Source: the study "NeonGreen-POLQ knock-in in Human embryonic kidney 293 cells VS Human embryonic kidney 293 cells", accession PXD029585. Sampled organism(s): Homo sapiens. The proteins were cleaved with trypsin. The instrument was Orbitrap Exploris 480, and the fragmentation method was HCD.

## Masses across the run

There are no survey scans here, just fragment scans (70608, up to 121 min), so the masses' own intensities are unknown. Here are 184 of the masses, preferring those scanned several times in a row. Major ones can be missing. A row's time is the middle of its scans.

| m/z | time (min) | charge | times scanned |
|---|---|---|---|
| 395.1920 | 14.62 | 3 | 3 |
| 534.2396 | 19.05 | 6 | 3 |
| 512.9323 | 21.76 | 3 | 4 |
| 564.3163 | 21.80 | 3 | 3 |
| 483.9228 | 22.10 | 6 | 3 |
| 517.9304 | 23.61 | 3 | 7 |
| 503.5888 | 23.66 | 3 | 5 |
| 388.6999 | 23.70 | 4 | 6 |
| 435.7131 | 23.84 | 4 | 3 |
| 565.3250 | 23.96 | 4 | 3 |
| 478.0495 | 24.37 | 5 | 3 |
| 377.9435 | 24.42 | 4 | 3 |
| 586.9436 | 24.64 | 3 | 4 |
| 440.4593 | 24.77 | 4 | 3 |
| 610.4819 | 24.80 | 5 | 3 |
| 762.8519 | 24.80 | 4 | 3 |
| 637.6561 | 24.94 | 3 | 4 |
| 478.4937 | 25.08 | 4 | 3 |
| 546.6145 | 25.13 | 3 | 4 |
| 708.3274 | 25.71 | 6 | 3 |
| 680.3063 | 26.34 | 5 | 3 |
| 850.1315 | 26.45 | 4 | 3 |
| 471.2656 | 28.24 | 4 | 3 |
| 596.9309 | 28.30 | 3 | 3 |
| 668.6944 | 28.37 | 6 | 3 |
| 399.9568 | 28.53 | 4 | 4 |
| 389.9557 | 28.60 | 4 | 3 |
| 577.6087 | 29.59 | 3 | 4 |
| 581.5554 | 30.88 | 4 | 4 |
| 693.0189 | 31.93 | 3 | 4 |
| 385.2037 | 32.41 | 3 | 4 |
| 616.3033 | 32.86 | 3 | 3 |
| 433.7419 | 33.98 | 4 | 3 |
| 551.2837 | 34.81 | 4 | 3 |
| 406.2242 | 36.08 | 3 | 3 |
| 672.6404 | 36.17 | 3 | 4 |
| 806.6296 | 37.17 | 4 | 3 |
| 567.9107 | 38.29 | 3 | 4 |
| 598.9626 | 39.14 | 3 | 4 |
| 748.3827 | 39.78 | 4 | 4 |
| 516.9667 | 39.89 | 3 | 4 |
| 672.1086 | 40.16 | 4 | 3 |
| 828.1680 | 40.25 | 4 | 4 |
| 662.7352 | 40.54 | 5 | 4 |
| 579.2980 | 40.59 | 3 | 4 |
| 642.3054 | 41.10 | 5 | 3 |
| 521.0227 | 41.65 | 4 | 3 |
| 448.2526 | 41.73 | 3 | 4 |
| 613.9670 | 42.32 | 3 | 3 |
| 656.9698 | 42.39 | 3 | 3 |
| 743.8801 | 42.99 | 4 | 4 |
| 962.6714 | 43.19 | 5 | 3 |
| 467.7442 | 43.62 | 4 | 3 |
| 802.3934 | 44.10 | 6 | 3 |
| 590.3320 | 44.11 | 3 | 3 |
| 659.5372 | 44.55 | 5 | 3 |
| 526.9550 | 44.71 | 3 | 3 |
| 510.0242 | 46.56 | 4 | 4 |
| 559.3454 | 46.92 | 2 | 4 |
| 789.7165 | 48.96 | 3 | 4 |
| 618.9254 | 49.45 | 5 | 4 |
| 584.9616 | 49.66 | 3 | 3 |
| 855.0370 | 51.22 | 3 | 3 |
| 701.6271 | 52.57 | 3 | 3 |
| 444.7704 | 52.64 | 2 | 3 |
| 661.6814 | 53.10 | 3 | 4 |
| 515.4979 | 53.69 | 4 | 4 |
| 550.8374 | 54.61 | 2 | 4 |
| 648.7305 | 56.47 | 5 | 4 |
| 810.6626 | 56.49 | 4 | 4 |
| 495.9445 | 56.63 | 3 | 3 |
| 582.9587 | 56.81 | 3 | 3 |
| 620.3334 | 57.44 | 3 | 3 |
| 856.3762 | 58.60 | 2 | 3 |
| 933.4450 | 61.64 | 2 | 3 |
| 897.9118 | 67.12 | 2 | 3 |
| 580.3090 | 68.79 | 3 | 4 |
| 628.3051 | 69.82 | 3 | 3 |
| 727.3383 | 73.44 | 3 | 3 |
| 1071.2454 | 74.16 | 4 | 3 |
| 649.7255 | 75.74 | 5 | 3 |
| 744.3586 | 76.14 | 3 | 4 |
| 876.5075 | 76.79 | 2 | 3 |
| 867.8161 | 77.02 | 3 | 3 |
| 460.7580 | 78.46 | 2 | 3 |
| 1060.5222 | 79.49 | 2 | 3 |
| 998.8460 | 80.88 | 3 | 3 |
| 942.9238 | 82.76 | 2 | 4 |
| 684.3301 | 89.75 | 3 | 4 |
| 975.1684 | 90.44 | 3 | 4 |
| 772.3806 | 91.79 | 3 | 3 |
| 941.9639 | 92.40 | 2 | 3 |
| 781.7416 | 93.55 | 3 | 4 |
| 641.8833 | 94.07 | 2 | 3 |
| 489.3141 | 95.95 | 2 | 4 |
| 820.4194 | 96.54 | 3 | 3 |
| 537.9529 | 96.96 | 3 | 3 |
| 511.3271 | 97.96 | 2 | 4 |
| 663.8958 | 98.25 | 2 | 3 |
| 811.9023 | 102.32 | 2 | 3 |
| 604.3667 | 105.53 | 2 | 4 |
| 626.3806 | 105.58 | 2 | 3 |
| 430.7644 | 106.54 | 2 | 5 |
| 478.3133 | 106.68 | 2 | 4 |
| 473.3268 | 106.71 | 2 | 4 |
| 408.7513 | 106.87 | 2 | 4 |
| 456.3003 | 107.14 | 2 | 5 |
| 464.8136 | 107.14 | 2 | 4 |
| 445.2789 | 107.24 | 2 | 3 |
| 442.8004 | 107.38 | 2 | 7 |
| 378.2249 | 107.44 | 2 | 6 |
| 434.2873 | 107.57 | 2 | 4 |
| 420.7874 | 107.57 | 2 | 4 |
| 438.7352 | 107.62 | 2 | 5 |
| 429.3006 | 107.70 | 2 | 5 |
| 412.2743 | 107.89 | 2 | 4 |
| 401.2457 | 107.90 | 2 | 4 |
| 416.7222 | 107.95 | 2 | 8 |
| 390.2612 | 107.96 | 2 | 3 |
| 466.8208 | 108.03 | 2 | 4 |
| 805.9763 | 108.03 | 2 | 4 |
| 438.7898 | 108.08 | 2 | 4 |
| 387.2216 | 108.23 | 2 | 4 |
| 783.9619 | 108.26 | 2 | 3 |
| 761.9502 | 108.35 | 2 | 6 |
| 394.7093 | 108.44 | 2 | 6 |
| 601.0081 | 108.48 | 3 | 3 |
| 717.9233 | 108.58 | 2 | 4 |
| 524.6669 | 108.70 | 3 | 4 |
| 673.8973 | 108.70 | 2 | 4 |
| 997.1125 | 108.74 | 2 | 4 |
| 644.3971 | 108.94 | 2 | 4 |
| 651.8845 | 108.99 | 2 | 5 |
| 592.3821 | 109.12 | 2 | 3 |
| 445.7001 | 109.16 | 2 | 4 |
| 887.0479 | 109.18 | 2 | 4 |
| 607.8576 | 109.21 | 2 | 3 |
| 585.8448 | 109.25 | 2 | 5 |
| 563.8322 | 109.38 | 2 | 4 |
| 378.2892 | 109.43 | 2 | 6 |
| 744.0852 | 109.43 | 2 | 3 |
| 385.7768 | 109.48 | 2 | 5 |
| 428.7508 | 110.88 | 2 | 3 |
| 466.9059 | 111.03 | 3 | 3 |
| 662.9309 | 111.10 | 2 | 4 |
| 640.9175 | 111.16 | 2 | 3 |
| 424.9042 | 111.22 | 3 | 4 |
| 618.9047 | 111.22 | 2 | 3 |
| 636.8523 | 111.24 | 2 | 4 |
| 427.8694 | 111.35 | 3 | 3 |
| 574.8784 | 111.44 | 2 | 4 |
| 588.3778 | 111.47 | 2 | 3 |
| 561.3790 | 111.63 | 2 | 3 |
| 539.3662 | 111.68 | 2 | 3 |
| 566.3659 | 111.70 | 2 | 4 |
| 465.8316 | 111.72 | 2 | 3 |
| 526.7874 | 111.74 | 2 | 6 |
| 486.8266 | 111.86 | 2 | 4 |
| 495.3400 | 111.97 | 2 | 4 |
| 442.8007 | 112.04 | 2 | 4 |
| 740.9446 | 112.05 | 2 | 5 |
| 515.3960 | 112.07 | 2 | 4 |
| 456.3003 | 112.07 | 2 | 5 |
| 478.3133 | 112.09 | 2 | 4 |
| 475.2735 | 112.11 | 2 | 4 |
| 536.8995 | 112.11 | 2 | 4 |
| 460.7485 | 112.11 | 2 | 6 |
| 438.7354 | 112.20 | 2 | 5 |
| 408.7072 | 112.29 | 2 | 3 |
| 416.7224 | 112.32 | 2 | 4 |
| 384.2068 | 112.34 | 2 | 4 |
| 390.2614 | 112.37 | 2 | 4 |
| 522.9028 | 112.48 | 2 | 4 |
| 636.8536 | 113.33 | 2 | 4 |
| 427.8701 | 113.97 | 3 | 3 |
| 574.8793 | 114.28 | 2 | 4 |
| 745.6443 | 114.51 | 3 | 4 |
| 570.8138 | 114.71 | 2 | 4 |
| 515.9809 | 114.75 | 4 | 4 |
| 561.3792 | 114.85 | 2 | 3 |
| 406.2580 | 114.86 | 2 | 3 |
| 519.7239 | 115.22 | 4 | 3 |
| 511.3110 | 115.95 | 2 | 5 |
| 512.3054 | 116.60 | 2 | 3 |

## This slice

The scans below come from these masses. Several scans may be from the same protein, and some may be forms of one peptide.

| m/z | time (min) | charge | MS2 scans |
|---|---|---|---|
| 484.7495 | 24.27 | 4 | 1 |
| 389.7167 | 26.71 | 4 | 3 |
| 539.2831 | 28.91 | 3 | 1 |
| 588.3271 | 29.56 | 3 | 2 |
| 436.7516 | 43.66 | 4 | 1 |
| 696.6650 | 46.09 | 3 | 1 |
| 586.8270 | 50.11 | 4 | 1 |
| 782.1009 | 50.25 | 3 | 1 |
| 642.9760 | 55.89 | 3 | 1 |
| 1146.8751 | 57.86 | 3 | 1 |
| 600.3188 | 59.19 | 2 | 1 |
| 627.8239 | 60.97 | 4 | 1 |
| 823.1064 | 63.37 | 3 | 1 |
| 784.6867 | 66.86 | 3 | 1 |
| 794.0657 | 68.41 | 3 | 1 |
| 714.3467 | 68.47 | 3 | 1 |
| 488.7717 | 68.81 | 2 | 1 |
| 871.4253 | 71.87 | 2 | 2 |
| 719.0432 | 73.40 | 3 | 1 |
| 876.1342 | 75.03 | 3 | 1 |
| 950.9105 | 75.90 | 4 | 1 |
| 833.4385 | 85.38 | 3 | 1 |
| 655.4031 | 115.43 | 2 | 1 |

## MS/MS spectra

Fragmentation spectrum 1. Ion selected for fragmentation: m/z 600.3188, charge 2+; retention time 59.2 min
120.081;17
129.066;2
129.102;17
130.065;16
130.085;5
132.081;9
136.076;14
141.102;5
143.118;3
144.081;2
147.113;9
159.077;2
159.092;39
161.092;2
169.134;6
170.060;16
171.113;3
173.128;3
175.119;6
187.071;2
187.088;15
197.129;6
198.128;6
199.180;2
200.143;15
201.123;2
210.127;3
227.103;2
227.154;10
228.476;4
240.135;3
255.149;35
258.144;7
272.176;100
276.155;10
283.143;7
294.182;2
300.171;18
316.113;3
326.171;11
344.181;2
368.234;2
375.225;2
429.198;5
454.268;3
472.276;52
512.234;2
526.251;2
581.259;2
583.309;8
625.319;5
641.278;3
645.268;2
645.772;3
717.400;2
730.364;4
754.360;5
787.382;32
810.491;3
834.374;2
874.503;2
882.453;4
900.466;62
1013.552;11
Marked peaks: y(1) +K 147.113, y(2) +E 276.155, y(3) +V 375.225, y(4) +P 472.276, y(6) +EE 730.364, y(7) +G 787.382, y(8) +L 900.466, y(9) +I 1013.552, b(2) +WI 300.171, y(1)-H2O 129.102, y(1)-NH3 130.085, y(2)-H2O 258.144, y(4)-H2O 454.268, y(5)-H2O 583.309, y(8)-H2O 882.453, a(2) 272.176, internal LG-CO 143.118, internal GE-CO 159.077, internal PV-CO 169.134, internal LG 171.113, internal GE 187.071, internal PV 197.129, internal EP 227.103, internal GEE 316.113, internal EPV 326.171, internal LGEE 429.198, imm. W 159.092
Assignment: WILGEEPVEK (confidence 0.99)

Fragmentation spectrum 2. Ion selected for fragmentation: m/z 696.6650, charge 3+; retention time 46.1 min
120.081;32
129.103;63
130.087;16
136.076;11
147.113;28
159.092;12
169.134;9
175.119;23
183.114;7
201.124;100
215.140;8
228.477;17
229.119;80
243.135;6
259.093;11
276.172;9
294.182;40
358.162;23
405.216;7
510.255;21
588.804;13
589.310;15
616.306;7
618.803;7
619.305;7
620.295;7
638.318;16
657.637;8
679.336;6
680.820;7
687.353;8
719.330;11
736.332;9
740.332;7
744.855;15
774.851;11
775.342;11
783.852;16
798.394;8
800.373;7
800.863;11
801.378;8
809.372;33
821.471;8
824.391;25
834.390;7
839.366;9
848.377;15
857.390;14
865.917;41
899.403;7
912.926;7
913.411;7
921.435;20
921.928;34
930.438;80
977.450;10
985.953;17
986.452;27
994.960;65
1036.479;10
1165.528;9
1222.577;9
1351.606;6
Marked peaks: y(1) +K 147.113, y(2) +F 294.182, y(4) +SE 510.255, y(5) +Q 638.318, y(6) +W 824.391, y(9)^2 +RNH 616.306, y(10)^2 +E 680.820, y(11)^2 +Q 744.855, y(12)^2 +E 809.372, y(13)^2 +L 865.917, y(14)^2 +E 930.438, y(15)^2 +E 994.960, b(2) +VE 229.119, b(3) +E 358.162, b(7) 857.390, y(1)-H2O 129.103, y(1)-NH3 130.087, y(2)-H2O 276.172, y(3)-H2O 405.216, y(12)-H2O^2 800.373, y(12)-NH3^2 800.863, y(14)-H2O^2 921.435, y(14)-NH3^2 921.928, y(15)-H2O^2 985.953, y(15)-NH3^2 986.452, a(2) 201.124, internal EL-CO 215.140, internal EL 243.135, internal EE 259.093, imm. F 120.081, imm. W 159.092
Assignment: VEELEQERNHWQSEFK (confidence 0.99)

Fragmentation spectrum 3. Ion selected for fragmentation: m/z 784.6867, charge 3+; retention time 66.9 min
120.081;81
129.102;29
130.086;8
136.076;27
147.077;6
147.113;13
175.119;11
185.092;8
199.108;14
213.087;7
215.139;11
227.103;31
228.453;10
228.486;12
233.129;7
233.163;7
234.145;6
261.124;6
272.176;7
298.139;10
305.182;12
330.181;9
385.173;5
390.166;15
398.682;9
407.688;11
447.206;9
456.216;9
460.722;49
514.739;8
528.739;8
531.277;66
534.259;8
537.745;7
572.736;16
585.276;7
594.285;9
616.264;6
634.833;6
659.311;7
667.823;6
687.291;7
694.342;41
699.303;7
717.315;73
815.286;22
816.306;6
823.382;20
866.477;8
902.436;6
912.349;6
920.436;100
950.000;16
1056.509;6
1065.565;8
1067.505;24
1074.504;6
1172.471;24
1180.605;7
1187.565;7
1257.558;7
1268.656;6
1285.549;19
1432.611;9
Marked peaks: y(1) +K 147.113, y(2) +S 234.145, y(3) +A 305.182, y(5) +PE 531.277, y(6) +Y 694.342, y(7) +E 823.382, y(8) +P 920.436, y(8)^2 460.722, y(9) +F 1067.505, y(9)^2 534.259, b(7) 815.286, b(8) +P 912.349, b(10) +PY 1172.471, b(11) +L 1285.549, b(12) +F 1432.611, y(1)-H2O 129.102, y(1)-NH3 130.086, b(6)-H3PO4 616.264, b(7)-H3PO4 717.315, b(8)-H3PO4^2 407.688, b(9)-H3PO4^2 456.216, b(10)-H3PO4^2 537.745, b(11)-H3PO4 1187.565, b(11)-H3PO4^2 594.285, b(12)-H3PO4^2 667.823, a(11) 1257.558, internal TP 199.108, internal PE 227.103, internal PY-CO 233.129, internal PY 261.124, internal PEA 298.139, internal PEAS 385.173, internal PEY 390.166, imm. F 120.081, imm. Y 136.076
Assignment: SS[Phospho]SERSTPPYLFPEYPEASK (confidence 0.30); alternatively S[Phospho]SSERSTPPYLFPEYPEASK (confidence 0.20); alternatively SSSERS[Phospho]TPPYLFPEYPEASK (confidence 0.20); alternatively SSS[Phospho]ERSTPPYLFPEYPEASK (confidence 0.20)
The doubt is over which residue is modified.

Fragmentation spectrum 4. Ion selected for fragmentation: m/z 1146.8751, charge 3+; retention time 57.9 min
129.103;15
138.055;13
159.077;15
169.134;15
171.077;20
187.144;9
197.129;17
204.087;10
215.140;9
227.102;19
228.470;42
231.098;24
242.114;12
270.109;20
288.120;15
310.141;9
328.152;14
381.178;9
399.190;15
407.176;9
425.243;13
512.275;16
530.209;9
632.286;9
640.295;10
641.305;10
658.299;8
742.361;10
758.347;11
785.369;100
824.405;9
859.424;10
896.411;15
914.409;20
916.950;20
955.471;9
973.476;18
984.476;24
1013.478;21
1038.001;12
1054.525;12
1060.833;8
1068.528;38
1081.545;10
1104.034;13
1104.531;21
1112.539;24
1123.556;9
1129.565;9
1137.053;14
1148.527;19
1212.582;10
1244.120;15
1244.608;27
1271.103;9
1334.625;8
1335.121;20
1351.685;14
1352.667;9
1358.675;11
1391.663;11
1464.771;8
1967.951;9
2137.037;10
Marked peaks: y(7) 785.369, y(8) +E 914.409, y(9) +V 1013.478, y(10) +V 1112.539, y(18) 1967.951, y(18)^2 984.476, y(20)^2 +PA 1068.528, y(21)^2 +A 1104.034, y(25)^2 1334.625, b(7) 658.299, y(1)-H2O 129.103, y(8)-H2O 896.411, b(2)-H2O 171.077, b(3)-H2O 242.114, b(7)-H2O 640.295, internal ASE-H2O 270.109, internal ASE 288.120, internal PET-H2O 310.141, internal PET 328.152, internal PPEG 381.178, internal TAPE 399.190, internal VVEP 425.243, internal PETAI 512.275, y(21)^2 iso1 1104.531, y(25)^2 iso1 1335.121
Assignment: STAPETAIECTQAPAPASEDEKVVVEPPEGEEK (confidence 0.90)

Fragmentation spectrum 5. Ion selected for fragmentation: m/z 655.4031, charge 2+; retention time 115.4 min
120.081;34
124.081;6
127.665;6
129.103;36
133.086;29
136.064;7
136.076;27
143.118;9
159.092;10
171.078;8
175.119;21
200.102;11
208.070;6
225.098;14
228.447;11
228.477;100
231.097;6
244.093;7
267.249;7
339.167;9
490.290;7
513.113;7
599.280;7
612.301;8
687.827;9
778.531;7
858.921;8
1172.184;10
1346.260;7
Marked peaks: nothing assigned
Assignment: no confident match

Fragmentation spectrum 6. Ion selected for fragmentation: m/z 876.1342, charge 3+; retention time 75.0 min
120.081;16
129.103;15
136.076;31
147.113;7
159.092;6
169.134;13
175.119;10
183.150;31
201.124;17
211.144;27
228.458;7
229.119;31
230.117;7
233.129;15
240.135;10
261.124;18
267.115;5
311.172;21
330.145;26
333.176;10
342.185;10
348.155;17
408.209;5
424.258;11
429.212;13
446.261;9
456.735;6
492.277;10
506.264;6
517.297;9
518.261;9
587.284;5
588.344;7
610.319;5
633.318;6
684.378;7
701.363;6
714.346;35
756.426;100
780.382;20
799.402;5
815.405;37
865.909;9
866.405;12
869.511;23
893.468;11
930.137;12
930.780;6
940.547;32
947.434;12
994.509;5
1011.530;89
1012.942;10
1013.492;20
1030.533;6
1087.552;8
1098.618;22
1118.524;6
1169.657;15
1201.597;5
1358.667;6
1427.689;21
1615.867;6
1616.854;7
Marked peaks: y(1) +K 147.113, y(3) +GE 333.176, y(4) +I 446.261, y(5) +A 517.297, y(6) +A 588.344, y(8) +PA 756.426, y(9) +I 869.511, y(10) +A 940.547, y(12) +SA 1098.618, y(13) +A 1169.657, y(17) 1615.867, b(6) 701.363, b(7) +N 815.405, b(7)^2 408.209, b(8)^2 +P 456.735, b(9) +V 1011.530, b(9)^2 506.264, b(12) +PYS 1358.667, y(1)-H2O 129.103, b(6)-H2O^2 342.185, b(9)-NH3 994.509, b(15)-H2O^2 799.402, internal IP-CO 183.150, internal IP 211.144, internal PY-CO 233.129, internal PAA 240.135, internal PY 261.124, internal NPV 311.172, internal PYS-H2O 330.145, internal PYS 348.155, internal PAAAI 424.258, internal PYSVA 518.261, imm. Y 136.076, imm. W 159.092
Assignment: KAVESWNPVPYSVASAAIPAAAIGEK (confidence 0.99)
Probable second peptide in the scan: VEYPIMYSTDPENGHIFNCIQR, charge 3, m/z 876.07; its peaks: y(1) 175.119, b(2) 229.119, y(5) 633.318, y(6) 780.382, y(7) 893.468, y(9) 1087.552, y(10) 1201.597, y(12) 1427.689

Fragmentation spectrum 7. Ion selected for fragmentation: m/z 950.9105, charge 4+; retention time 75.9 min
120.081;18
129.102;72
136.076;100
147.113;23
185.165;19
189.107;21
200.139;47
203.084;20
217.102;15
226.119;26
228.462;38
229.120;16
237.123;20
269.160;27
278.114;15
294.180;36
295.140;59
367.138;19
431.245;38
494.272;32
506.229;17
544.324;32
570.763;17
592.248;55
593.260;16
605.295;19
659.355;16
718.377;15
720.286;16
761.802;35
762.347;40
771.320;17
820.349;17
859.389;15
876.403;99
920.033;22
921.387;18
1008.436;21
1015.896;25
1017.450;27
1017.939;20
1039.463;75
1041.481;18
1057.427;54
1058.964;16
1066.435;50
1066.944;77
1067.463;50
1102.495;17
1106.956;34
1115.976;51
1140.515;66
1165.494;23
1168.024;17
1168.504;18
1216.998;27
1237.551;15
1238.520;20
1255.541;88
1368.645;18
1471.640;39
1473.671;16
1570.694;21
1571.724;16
Marked peaks: y(1) +K 147.113, y(2) +F 294.180, y(3) +H 431.245, y(4) +L 544.324, y(5) +D 659.355, y(6) +C 762.347, y(7) +N 876.403, y(8) +Y 1039.463, y(9) +T 1140.515, y(9)^2 570.763, y(10) +D 1255.541, y(11) +L 1368.645, y(12) +C 1471.640, y(13) +V 1570.694, b(2) +AK 200.139, b(3) +S[Phospho] 367.138, b(5) +PQ 592.248, b(17)^2 1015.896, b(18)^2 +T 1066.435, b(19)^2 +V 1115.976, b(20)^2 +V 1165.494, b(21)^2 +C 1216.998, b(24)^3 +LDT 921.387, y(1)-H2O 129.102, y(7)-NH3 859.389, y(10)-H2O 1237.551, y(10)-NH3 1238.520, b(3)-H3PO4 269.160, b(5)-H3PO4 494.272, b(18)-H3PO4^2 1017.450, b(18)-H2O^2 1057.427, b(19)-H2O^2 1106.956, b(21)-H3PO4^2 1168.024, internal CL-CO 189.107, internal VC 203.084, internal CL 217.102, internal PQ 226.119, internal VE 229.120, internal YN 278.114, imm. F 120.081, imm. Y 136.076, b(18)^2 iso1 1066.944
Assignment: AKS[Phospho]PQPPVEEEDEHFDDTVVCLDTYNCDLHFK (confidence 0.99)

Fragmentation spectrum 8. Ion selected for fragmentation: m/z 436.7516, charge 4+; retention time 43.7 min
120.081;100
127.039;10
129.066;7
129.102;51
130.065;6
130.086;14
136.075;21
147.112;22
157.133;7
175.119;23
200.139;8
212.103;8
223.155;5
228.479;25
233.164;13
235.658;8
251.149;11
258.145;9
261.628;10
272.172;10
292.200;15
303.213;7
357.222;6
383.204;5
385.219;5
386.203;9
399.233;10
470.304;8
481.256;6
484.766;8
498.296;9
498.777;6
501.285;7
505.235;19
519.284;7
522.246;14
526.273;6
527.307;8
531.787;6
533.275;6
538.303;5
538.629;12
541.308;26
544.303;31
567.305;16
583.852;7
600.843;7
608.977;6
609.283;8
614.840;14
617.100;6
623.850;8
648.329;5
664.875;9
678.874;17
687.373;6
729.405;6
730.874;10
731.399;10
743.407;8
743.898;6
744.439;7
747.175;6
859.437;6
Marked peaks: y(1) +K 147.112, y(8)^2 531.787, y(9)^2 +A 567.305, y(10)^2 +L 623.850, y(12)^3 +RV 501.285, y(13)^3 +E 544.303, b(3) +LER 399.233, b(4) +V 498.296, b(9)^2 541.308, y(1)-H2O 129.102, y(1)-NH3 130.086, y(2)-NH3 258.145, y(3)-H2O 385.219, y(3)-NH3 386.203, y(4)-NH3 533.275, y(10)-H2O^2 614.840, y(11)-NH3^2 664.875, a(4) 470.304, imm. F 120.081
Assignment: LERVLAERNLFQQK (confidence 0.99)

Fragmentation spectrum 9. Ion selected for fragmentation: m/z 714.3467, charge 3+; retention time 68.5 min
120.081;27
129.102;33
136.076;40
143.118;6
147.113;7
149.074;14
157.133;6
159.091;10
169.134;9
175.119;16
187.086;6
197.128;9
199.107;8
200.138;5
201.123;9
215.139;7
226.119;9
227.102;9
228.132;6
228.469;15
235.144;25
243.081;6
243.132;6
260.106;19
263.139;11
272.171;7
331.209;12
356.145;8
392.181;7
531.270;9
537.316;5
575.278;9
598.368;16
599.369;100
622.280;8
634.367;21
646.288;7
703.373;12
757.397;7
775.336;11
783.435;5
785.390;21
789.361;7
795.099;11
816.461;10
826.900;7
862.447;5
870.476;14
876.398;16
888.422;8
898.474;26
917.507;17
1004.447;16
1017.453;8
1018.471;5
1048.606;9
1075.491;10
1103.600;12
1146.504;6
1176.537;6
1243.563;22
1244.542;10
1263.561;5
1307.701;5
Marked peaks: y(1) +R 175.119, y(2) +P 272.171, y(4) +QM 531.270, y(5) +D 646.288, y(6) +E 775.336, y(7) +L 888.422, y(8) +E 1017.453, y(9) +E 1146.504, y(10) +P 1243.563, y(10)^2 622.280, b(7) 785.390, b(8) +L 898.474, a(7) 757.397, a(8) 870.476
Assignment: DQRQGSLLPEELEDQMPR (confidence 0.99)

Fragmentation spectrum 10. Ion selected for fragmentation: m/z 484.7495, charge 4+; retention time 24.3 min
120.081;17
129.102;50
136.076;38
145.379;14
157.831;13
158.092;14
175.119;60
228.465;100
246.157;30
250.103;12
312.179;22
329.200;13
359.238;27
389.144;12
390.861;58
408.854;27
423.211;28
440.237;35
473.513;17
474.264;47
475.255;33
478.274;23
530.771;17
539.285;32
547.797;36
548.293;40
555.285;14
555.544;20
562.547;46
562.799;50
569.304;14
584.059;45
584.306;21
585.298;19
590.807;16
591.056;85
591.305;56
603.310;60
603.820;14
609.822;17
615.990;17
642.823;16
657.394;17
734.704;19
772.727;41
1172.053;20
Marked peaks: y(1) +R 175.119, y(2) +A 246.157, y(3) +L 359.238, y(4) +D 474.264, y(5) +E 603.310, b(5) 657.394, b(5)^2 329.200, b(7)^2 +YE 475.255, b(8)^2 +Q 539.285, y(1)-NH3 158.092, y(5)-H2O 585.298, b(8)-NH3^2 530.771, imm. Y 136.076
Assignment: LLRHHYEQQQEDLAR (confidence 0.99)

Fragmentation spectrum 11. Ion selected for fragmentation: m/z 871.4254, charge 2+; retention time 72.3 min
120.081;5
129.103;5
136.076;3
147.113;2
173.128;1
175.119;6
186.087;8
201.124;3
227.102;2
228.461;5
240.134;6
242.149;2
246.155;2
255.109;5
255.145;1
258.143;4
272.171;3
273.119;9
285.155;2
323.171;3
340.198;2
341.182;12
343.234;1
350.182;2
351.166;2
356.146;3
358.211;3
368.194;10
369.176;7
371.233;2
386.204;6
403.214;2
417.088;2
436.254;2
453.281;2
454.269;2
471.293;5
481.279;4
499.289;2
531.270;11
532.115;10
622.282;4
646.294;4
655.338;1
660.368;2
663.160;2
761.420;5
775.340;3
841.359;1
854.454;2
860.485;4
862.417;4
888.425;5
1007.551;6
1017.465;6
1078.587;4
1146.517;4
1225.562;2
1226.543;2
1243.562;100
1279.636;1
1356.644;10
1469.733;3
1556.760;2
Relative to scan 9, the neutral mass is about 399.18 Da lighter. Shared peaks include that scan's y(4), y(5), y(6), y(7), y(8), y(9), y(10) and y(10)^2. Moved by the same mass: that scan's b(7) to 386.204 (b(4) here), b(8) to 499.289 (b(5) here).
Marked peaks: y(1) +R 175.119, y(2) +P 272.171, y(3) +M 403.214, y(4) +Q 531.270, y(5) +D 646.294, y(6) +E 775.340, y(7) +L 888.425, y(8) +E 1017.465, y(9) +E 1146.517, y(10) +P 1243.562, y(10)^2 622.282, y(11) +L 1356.644, y(12) +L 1469.733, y(13) +S 1556.760, b(2) +QG 186.087, b(3) +S 273.119, b(4) +L 386.204, b(5) +L 499.289, y(2)-NH3 255.145, y(10)-H2O 1225.562, y(10)-NH3 1226.543, b(3)-H2O 255.109, b(4)-H2O 368.194, b(4)-NH3 369.176, b(5)-H2O 481.279, a(4) 358.211, a(5) 471.293, precursor-H2O^2 862.417, internal SL-CO 173.128, internal SL 201.124, internal PE 227.102, internal GSL-H2O 240.134, internal GSL 258.143, internal PEE 356.146
Assignment: QGSLLPEELEDQMPR (confidence 0.99)

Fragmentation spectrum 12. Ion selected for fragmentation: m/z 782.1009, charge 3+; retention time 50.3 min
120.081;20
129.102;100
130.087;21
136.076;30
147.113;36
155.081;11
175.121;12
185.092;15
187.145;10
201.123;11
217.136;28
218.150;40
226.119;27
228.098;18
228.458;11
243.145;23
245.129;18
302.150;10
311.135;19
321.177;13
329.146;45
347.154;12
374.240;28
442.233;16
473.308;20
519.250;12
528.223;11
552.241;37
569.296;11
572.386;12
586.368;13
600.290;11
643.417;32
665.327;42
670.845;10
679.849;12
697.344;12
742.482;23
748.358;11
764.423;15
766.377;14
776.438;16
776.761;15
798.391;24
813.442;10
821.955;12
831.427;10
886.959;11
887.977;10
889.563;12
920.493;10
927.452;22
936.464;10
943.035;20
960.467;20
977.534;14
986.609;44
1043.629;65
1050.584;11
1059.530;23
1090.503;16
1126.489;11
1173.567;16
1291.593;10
Marked peaks: y(1) +K 147.113, y(2) +A 218.150, y(4) +GV 374.240, y(5) +V 473.308, y(6) +V 572.386, y(7) +A 643.417, y(8) +V 742.482, y(9) +F 889.563, y(10) +P 986.609, y(11) +G 1043.629, y(12)^2 +K 586.368, y(16)^2 821.955, y(18)^2 +NK 943.035, b(4) 347.154, b(8) 831.427, b(9) +E 960.467, b(10) +V 1059.530, b(11) +N 1173.567, b(13)^2 +KG 679.849, b(17)^2 886.959, y(1)-H2O 129.102, y(1)-NH3 130.087, y(2)-NH3 201.123, y(16)-NH3^2 813.442, b(3)-H2O 228.098, b(4)-H2O 329.146, b(5)-H2O 442.233, b(13)-H2O^2 670.845, b(19)-NH3^2 977.534, precursor-NH3^3 776.438, internal GP 155.081, internal NK 243.145, internal PF 245.129, internal GPF 302.150, imm. F 120.081
Assignment: GSTTINKEEVNKGPFVAVVGVAK (confidence 0.99)
Probable second peptide in the scan: HGDEIITSTTSNYETQTFSSK, charge 3, m/z 782.70; its peaks: y(3) 321.177, b(5) 552.241, y(5) 569.296, b(6) 665.327, b(7) 766.377, y(9) 1090.503

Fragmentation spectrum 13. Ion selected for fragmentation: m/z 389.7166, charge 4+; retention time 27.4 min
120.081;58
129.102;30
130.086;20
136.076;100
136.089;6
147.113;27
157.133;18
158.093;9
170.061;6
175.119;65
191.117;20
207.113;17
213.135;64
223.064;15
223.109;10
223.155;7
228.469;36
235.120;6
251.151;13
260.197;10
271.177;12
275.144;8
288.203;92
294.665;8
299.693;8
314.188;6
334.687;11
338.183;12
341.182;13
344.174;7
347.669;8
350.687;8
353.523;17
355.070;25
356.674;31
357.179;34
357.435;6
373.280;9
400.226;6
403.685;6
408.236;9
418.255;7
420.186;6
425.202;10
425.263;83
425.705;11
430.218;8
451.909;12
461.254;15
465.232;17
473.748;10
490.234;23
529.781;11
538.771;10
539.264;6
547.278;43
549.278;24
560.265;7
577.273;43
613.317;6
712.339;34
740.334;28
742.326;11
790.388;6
Marked peaks: y(1) +R 175.119, y(2) +L 288.203, y(3) +H 425.263, y(3)^2 213.135, y(4)^2 +Y 294.665, y(5)^2 +S 338.183, y(1)-NH3 158.093, y(2)-NH3 271.177, y(3)-NH3 408.236, a(2) 129.102, imm. Y 136.076
Assignment: GVTWGLGLPSYHLR (confidence 0.60)

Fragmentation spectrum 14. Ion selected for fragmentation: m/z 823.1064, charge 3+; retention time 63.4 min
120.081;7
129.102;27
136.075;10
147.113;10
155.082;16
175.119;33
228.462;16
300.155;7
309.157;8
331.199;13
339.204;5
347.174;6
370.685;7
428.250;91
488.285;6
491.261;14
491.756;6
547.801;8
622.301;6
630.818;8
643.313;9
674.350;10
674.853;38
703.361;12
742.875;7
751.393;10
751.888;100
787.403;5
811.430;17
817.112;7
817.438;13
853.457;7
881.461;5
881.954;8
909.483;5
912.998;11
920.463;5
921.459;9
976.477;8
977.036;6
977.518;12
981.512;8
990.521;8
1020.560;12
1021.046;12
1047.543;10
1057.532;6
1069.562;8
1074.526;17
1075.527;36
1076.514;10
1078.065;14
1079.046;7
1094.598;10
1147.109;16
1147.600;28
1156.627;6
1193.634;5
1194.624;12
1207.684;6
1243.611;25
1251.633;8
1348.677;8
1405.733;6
Marked peaks: y(1) +R 175.119, y(4) +LAE 488.285, y(10)^2 630.818, y(15)^2 912.998, y(17)^2 +GA 977.036, y(18)^2 +S 1020.560, y(19)^2 +D 1078.065, b(7) 643.313, b(8)^2 +P 370.685, b(9) +I 853.457, b(10) +Q 981.512, b(10)^2 491.261, b(11) +L 1094.598, b(11)^2 547.801, b(12) +I 1207.684, b(18)^2 990.521, b(21)^2 +LAE 1147.109, y(10)-NH3 1243.611, y(10)-NH3^2 622.301, y(19)-NH3^2 1069.562, y(20)-NH3^2 1147.600, a(2) 129.102, precursor-H2O^3 817.112, precursor-NH3^3 817.438, internal PIQ 339.204, imm. F 120.081
Assignment: GVRDSGAPIQLIPFNREELAER (confidence 0.99)

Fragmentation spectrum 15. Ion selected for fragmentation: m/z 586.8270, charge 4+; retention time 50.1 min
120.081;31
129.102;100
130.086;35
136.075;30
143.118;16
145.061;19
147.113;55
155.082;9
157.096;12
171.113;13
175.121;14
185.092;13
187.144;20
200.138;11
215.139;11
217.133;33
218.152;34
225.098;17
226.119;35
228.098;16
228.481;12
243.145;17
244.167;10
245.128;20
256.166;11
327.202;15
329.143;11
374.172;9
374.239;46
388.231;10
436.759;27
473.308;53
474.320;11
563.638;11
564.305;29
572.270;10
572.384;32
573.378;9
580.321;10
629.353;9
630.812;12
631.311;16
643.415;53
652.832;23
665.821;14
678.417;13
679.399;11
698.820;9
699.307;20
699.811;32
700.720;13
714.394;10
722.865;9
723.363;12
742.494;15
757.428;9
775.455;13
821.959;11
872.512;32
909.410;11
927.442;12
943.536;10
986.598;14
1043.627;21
Same neutral mass as scan 12, in a different charge state and at about the same time. Shared peaks include that scan's y(4), y(5), y(6), y(7), y(8), y(10), y(11) and y(16)^2.
Marked peaks: y(1) +K 147.113, y(2) +A 218.152, y(4) +GV 374.239, y(5) +V 473.308, y(6) +V 572.384, y(7) +A 643.415, y(8) +V 742.494, y(10) +PF 986.598, y(11) +G 1043.627, y(15)^2 757.428, y(16)^2 +E 821.959, b(2) +GS 145.061, y(1)-H2O 129.102, y(1)-NH3 130.086, y(2)-H2O 200.138, y(9)-NH3 872.512, y(9)-NH3^2 436.759, b(3)-H2O 228.098, b(4)-H2O 329.143, internal VA-CO 143.118, internal GP 155.082, internal VG 157.096, internal VA 171.113, internal TI-CO 187.144, internal TI 215.139, internal PF-CO 217.133, internal NK 243.145, internal PF 245.128, internal VVG 256.166, internal AVVG 327.202, imm. F 120.081
Assignment: GSTTINKEEVNKGPFVAVVGVAK (confidence 0.99)

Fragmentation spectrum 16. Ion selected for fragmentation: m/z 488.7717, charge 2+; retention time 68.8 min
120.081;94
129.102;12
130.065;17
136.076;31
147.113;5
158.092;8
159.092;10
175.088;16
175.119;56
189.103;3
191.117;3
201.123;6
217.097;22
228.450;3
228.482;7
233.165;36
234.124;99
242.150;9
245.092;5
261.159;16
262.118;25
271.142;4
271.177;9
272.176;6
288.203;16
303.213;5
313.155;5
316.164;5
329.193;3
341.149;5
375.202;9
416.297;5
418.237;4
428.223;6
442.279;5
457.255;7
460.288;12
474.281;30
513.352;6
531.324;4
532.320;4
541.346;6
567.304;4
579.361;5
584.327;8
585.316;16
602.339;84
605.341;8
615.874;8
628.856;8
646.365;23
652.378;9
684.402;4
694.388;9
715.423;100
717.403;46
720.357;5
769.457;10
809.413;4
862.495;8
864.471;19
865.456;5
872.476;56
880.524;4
Marked peaks: y(1) +R 175.119, y(2) +I 288.203, y(3) +W 474.281, y(4) +Q 602.339, y(5) +I 715.423, y(6) +F 862.495, b(2) +NF 262.118, b(3) +I 375.202, y(1)-NH3 158.092, y(2)-NH3 271.177, y(3)-NH3 457.255, y(4)-H2O 584.327, y(4)-NH3 585.316, b(2)-NH3 245.092, a(2) 234.124, internal IQ 242.150, imm. F 120.081, imm. W 159.092
Assignment: NFIQWIR (confidence 0.99)
Probable second peptide in the scan: IFAWATLR, charge 2, m/z 489.28; its peaks: b(2) 261.159, y(4) 460.288, y(5) 646.365, y(6) 717.403, y(7) 864.471

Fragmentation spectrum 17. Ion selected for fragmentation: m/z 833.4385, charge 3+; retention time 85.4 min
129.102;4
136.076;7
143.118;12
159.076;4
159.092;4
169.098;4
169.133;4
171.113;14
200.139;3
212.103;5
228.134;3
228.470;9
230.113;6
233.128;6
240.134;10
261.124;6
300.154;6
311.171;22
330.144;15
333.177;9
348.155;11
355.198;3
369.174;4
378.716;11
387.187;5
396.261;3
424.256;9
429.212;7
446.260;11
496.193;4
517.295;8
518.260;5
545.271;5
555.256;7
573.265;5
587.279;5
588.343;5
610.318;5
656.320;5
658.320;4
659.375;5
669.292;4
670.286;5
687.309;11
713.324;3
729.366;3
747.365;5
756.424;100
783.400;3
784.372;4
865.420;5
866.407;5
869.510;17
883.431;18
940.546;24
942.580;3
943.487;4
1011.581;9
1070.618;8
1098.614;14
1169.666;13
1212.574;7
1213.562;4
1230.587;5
Relative to scan 6, the neutral mass is about 128.09 Da lighter. Shared peaks include that scan's y(3), y(4), y(5), y(8), y(9), y(10), y(12) and y(13). Moved by the same mass: that scan's b(6) to 573.265 (b(5) here), b(7) to 687.309 (b(6) here), b(9) to 883.431 (b(8) here), b(12) to 1230.587 (b(11) here).
Marked peaks: y(3) +GEK 333.177, y(4) +I 446.260, y(5) +A 517.295, y(7) +AA 659.375, y(8) +P 756.424, y(8)^2 378.716, y(9) +I 869.510, y(10) +A 940.546, y(11) +A 1011.581, y(12) +S 1098.614, y(13) +A 1169.666, b(2) +AV 171.113, b(3) +E 300.154, b(4) +S 387.187, b(5) +W 573.265, b(6) +N 687.309, b(7) +P 784.372, b(8) +V 883.431, b(11) +PYS 1230.587, y(1)-H2O 129.102, b(4)-H2O 369.174, b(5)-H2O 555.256, b(6)-H2O 669.292, b(6)-NH3 670.286, b(8)-H2O 865.420, b(8)-NH3 866.407, b(11)-H2O 1212.574, b(11)-NH3 1213.562, a(2) 143.118, a(5) 545.271, internal AS 159.076, internal PA 169.098, internal NP 212.103, internal ASA 230.113, internal PY-CO 233.128, internal PAA 240.134, internal PY 261.124, internal NPV 311.171, internal PYS-H2O 330.144, internal PYS 348.155, internal PAAAI 424.256, internal PYSVA 518.260, imm. Y 136.076, imm. W 159.092
Assignment: AVESWNPVPYSVASAAIPAAAIGEK (confidence 0.99)

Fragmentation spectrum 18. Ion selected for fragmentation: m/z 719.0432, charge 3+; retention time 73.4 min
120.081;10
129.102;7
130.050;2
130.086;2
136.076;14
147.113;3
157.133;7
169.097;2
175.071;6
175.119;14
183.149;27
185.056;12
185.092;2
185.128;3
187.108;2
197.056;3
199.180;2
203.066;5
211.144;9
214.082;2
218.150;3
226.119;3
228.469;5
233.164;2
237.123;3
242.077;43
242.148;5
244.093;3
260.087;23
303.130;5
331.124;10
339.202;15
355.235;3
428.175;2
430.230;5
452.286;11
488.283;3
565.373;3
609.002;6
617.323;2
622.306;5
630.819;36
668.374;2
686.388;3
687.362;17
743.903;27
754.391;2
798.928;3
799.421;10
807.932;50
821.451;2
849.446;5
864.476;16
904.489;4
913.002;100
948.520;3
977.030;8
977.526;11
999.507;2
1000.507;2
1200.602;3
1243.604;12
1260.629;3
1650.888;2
Compared with scan 14, the neutral mass is about 312.19 Da lighter. The peaks in common include scan 14's y(1), y(4), y(10)^2, y(15)^2 and y(17)^2. Moved by the same mass, divided by the ion's charge: scan 14's b(7) to 331.124 (b(4) here), y(18)^2 to 864.476 (y(14)^2 here).
Marked peaks: y(1) +R 175.119, y(4) +LAE 488.283, y(5) +E 617.323, y(10) 1260.629, y(10)^2 630.819, y(11)^2 +I 687.362, y(12)^2 +L 743.903, y(13)^2 +Q 807.932, y(14)^2 +I 864.476, y(15)^2 +P 913.002, y(16)^2 +A 948.520, y(17)^2 +G 977.030, b(2) +DS 203.066, b(3) +G 260.087, b(4) +A 331.124, b(5) +P 428.175, y(10)-NH3 1243.604, y(10)-NH3^2 622.306, y(13)-H2O^2 798.928, y(13)-NH3^2 799.421, y(15)-NH3^2 904.489, b(2)-H2O 185.056, b(3)-H2O 242.077, a(2) 175.071, a(4) 303.130, internal LA-CO 157.133, internal AP 169.097, internal PI-CO 183.149, internal LA 185.128, internal PI 211.144, internal GAP 226.119, internal IQ 242.148, internal PIQ 339.202, internal IQL 355.235, internal PIQL 452.286, internal PIQLI 565.373, imm. F 120.081, y(17)^2 iso1 977.526
Assignment: DSGAPIQLIPFNREELAER (confidence 0.99)

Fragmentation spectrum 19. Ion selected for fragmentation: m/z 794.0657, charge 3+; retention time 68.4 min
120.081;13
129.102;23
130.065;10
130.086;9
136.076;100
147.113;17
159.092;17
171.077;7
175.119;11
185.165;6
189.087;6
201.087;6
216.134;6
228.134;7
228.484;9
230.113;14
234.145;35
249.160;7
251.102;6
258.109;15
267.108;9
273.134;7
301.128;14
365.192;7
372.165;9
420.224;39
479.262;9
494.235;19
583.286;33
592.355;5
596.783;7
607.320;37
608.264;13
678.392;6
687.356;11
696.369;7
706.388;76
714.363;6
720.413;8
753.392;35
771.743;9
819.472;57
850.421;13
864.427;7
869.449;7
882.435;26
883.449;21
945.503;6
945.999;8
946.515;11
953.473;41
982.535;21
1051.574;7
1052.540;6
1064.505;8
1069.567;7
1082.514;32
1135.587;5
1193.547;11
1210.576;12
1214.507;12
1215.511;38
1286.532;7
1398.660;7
Marked peaks: y(1) +K 147.113, y(2) +S 234.145, y(3) +W 420.224, y(4) +Y 583.286, y(5) +L 696.369, y(6) +G 753.392, y(7) +E 882.435, y(8) +A 953.473, y(9) +E 1082.514, y(10) +Q 1210.576, y(12) +ST 1398.660, b(2) +VQ 228.134, b(3) +H 365.192, b(4) +E 494.235, b(5) +L 607.320, b(6) +V 706.388, b(7) +I 819.472, b(8) +Y 982.535, b(9) +S 1069.567, b(12)^2 +TQE 714.363, y(1)-H2O 129.102, y(1)-NH3 130.086, y(2)-H2O 216.134, y(7)-H2O 864.427, y(9)-H2O 1064.505, y(10)-NH3 1193.547, y(10)-H2O^2 596.783, b(9)-NH3 1052.540, a(6) 678.392, internal ST-H2O 171.077, internal ST 189.087, internal EA 201.087, internal TQ 230.113, internal YS 251.102, internal QE 258.109, internal HE 267.108, internal HELV 479.262, imm. Y 136.076, imm. W 159.092
Assignment: VQHELVIYSTQEAEGLYWSK (confidence 0.99)

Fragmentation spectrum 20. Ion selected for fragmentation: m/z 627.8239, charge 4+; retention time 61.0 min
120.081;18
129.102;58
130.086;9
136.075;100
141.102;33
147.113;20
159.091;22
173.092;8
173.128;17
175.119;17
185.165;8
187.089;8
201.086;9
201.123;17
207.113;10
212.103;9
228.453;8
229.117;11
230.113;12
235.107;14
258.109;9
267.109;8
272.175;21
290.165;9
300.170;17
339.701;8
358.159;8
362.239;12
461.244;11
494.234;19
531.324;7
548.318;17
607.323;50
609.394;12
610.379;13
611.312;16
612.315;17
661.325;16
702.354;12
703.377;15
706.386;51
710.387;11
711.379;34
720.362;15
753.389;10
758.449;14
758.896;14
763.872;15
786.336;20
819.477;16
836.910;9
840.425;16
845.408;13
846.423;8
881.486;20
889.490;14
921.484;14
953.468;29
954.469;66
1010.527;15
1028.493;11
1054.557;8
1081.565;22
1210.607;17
Against scan 19, the neutral mass is about 128.09 Da heavier. Recurring here: scan 19's b(4), b(5), b(6), b(7) and y(1). Shifted by that mass: scan 19's y(2) to 362.239 (y(3) here), y(3) to 548.318 (y(4) here), y(4) to 711.379 (y(5) here), y(6) to 881.486 (y(7) here), y(7) to 1010.527 (y(8) here).
Marked peaks: y(1) +K 147.113, y(3) +SK 362.239, y(4) +W 548.318, y(5) +Y 711.379, y(7) +GL 881.486, y(8) +E 1010.527, y(9) +A 1081.565, y(10) +E 1210.607, y(12)^2 +TQ 720.362, y(13)^2 +S 763.872, y(14)^2 +Y 845.408, b(4) 494.234, b(5) +L 607.323, b(6) +V 706.386, b(7) +I 819.477, y(1)-H2O 129.102, y(1)-NH3 130.086, y(11)-NH3^2 661.325, internal EA-CO 173.092, internal EA 201.086, internal TQ-H2O 212.103, internal TQ 230.113, internal QE 258.109, internal HE 267.109, imm. Y 136.075, imm. W 159.091
Assignment: VQHELVIYSTQEAEGLYWSKK (confidence 0.99)

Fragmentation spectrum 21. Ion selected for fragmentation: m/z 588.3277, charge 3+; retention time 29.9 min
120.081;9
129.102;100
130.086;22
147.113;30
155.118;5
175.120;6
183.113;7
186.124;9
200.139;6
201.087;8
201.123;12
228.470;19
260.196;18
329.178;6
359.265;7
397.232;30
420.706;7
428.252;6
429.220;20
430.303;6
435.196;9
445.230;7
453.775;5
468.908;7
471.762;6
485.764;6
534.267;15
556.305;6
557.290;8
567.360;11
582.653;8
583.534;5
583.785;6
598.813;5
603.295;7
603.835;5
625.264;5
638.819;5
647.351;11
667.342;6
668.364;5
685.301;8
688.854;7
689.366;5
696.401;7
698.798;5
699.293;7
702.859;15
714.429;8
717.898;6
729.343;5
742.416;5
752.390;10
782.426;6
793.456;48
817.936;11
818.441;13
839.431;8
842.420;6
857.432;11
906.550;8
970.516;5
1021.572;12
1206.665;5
Marked peaks: y(1) +K 147.113, y(2) +L 260.196, y(3) +V 359.265, y(4) +A 430.303, y(5) +H 567.360, y(6) +E 696.401, y(7) +P 793.456, y(7)^2 397.232, y(8) +L 906.550, y(8)^2 453.775, y(9) +D 1021.572, y(11) +GK 1206.665, y(11)^2 603.835, y(12)^2 +E 668.364, y(13)^2 +V 717.898, y(14)^2 +E 782.426, y(15)^2 +A 817.936, b(2) +KA 200.139, b(3) +E 329.178, b(4) +V 428.252, b(5) +E 557.290, b(7) +GK 742.416, b(8) +D 857.432, b(8)^2 429.220, b(9) +L 970.516, b(9)^2 485.764, b(11)^2 +PE 598.813, b(12)^2 +H 667.342, b(13)^2 +A 702.859, b(14)^2 +V 752.390, y(1)-H2O 129.102, y(1)-NH3 130.086, b(2)-NH3 183.113, b(8)-H2O 839.431, b(8)-NH3^2 420.706, precursor-NH3^3 582.653, internal GK 186.124, internal AE 201.087, internal PEHA 435.196, internal PEHAV 534.267, internal PEHAVL 647.351, y(15)^2 iso1 818.441
Assignment: KAEVEGKDLPEHAVLK (confidence 0.99)

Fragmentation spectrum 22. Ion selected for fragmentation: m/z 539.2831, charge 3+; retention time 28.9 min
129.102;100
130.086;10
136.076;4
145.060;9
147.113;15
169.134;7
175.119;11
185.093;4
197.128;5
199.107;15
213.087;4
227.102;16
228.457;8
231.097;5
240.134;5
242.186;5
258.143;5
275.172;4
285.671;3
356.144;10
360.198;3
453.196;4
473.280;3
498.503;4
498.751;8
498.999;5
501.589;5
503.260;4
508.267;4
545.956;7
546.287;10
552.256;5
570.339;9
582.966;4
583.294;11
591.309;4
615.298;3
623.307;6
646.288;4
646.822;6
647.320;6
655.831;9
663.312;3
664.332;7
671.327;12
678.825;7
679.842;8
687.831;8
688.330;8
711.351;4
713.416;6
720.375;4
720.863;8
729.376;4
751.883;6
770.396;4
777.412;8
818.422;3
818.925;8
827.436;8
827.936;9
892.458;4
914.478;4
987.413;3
Marked peaks: y(1) +K 147.113, y(2) +Q 275.172, y(5) +EM[Oxidation]L 664.332, y(6) +L 777.412, y(7) +H 914.478, y(8)^2 +T 508.267, y(10)^2 +TE 623.307, y(11)^2 +E 687.831, y(12)^2 +K 751.883, y(12)^3 501.589, b(2) +LK 242.186, b(11)^2 671.327, y(1)-H2O 129.102, y(1)-NH3 130.086, y(2)-NH3 258.143, y(6)-CH4SO 713.416, y(10)-CH4SO^2 591.309, y(11)-CH4SO^2 655.831, y(11)-H2O^2 678.825, y(11)^2 iso1 688.330
Assignment: LKETETHLEM[Oxidation]LQK (confidence 0.99)

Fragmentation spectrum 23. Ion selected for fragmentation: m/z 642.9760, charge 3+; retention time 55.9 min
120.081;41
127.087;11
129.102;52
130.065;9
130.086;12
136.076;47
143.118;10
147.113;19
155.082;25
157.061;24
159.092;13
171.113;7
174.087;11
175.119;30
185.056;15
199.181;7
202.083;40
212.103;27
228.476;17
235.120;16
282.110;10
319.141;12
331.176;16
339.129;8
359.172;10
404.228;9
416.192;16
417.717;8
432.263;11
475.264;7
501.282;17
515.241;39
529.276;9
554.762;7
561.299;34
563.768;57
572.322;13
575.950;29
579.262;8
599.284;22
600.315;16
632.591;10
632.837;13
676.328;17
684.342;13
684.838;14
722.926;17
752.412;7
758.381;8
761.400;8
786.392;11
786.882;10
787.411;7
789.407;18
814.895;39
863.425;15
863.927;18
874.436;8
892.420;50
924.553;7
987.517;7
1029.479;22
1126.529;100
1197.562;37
Marked peaks: y(1) +R 175.119, y(5) 561.299, y(6) +D 676.328, y(7) +L 789.407, y(8) +C 892.420, y(9) +H 1029.479, y(9)^2 515.241, y(10) +P 1126.529, y(10)^2 563.768, y(11) +A 1197.562, y(11)^2 599.284, y(13)^2 +GI 684.342, y(15)^2 +GF 786.392, y(16)^2 +G 814.895, y(17)^2 +P 863.425, y(17)^3 575.950, b(2) +SN 202.083, y(10)-H2O^2 554.762, b(2)-NH3 185.056, b(3)-NH3 282.110, b(4)-NH3 339.129, a(2) 174.087, internal PG-CO 127.087, internal GI-CO 143.118, internal PG 155.082, internal GI 171.113, internal NP 212.103, internal PH 235.120, internal GGFG 319.141, internal PGGF 359.172, internal PGGFG 416.192, internal PGGFGI 529.276, imm. F 120.081, y(13)^2 iso1 684.838, y(17)^2 iso1 863.927
Assignment: SNPGGFGIAPHCLDEGTVR (confidence 0.99)

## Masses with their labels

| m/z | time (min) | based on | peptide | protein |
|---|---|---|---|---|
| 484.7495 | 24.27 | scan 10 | LLRHHYEQQQEDLAR | CHD4 (or a close relative) |
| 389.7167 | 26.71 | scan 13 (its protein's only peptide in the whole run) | GVTWGLGLPSYHLR (uncertain) | Putative uncharacterized protein FLJ42569 (Q6ZVH6), if the peptide is right (rests on one peptide) |
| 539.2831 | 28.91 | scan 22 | LKETETHLEM[Oxidation]LQK | MORC4 |
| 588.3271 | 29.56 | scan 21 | KAEVEGKDLPEHAVLK | HNRNPU |
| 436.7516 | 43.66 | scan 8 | LERVLAERNLFQQK | MORC4 |
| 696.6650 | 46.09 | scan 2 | VEELEQERNHWQSEFK | MORC4 |
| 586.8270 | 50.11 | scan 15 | GSTTINKEEVNKGPFVAVVGVAK | MORC4 |
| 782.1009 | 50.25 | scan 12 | GSTTINKEEVNKGPFVAVVGVAK | MORC4 |
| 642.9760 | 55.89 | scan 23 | SNPGGFGIAPHCLDEGTVR | CENPV |
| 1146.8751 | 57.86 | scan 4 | STAPETAIECTQAPAPASEDEKVVVEPPEGEEK | CHD4 |
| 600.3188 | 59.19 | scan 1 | WILGEEPVEK | MORC4 |
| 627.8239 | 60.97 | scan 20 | VQHELVIYSTQEAEGLYWSKK | MORC4 |
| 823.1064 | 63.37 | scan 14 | GVRDSGAPIQLIPFNREELAER | MORC4 |
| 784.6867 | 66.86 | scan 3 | SS[Phospho]SERSTPPYLFPEYPEASK (site uncertain) | MORC4 |
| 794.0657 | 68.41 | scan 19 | VQHELVIYSTQEAEGLYWSK | MORC4 |
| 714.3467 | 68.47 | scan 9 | DQRQGSLLPEELEDQMPR | MORC4 |
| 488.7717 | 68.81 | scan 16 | NFIQWIR | RADX |
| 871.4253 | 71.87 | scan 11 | QGSLLPEELEDQMPR | MORC4 |
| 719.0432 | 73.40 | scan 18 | DSGAPIQLIPFNREELAER | MORC4 |
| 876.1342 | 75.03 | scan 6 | KAVESWNPVPYSVASAAIPAAAIGEK | MORC4 |
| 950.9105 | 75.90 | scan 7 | AKS[Phospho]PQPPVEEEDEHFDDTVVCLDTYNCDLHFK | HNRNPU |
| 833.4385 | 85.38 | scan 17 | AVESWNPVPYSVASAAIPAAAIGEK | MORC4 |
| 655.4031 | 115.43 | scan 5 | unassigned | - |

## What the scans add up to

- Scans 1, 2, 3, 6, 8, 9, 11, 12, 14, 15, 17, 18, 19, 20 and 22: 14 peptides of MORC family CW-type zinc finger protein 4 (MORC4, Q8TE76). These scans cover residues 566-575, 615-634, 651-668, 677-721, 723-748, 779-808, 810-830 and 860-872 of its 937 residues.
- Scans 4 and 10: 2 peptides of Chromodomain-helicase-DNA-binding protein 4 (CHD4, Q14839). These scans cover residues 1317-1331 and 1585-1617 of its 1912 residues. 1 of the peptides could also come from a close relative.
- Scans 7 and 21: 2 peptides of Heterogeneous nuclear ribonucleoprotein U (HNRNPU, Q00839). These scans cover residues 269-300 and 620-635 of its 825 residues.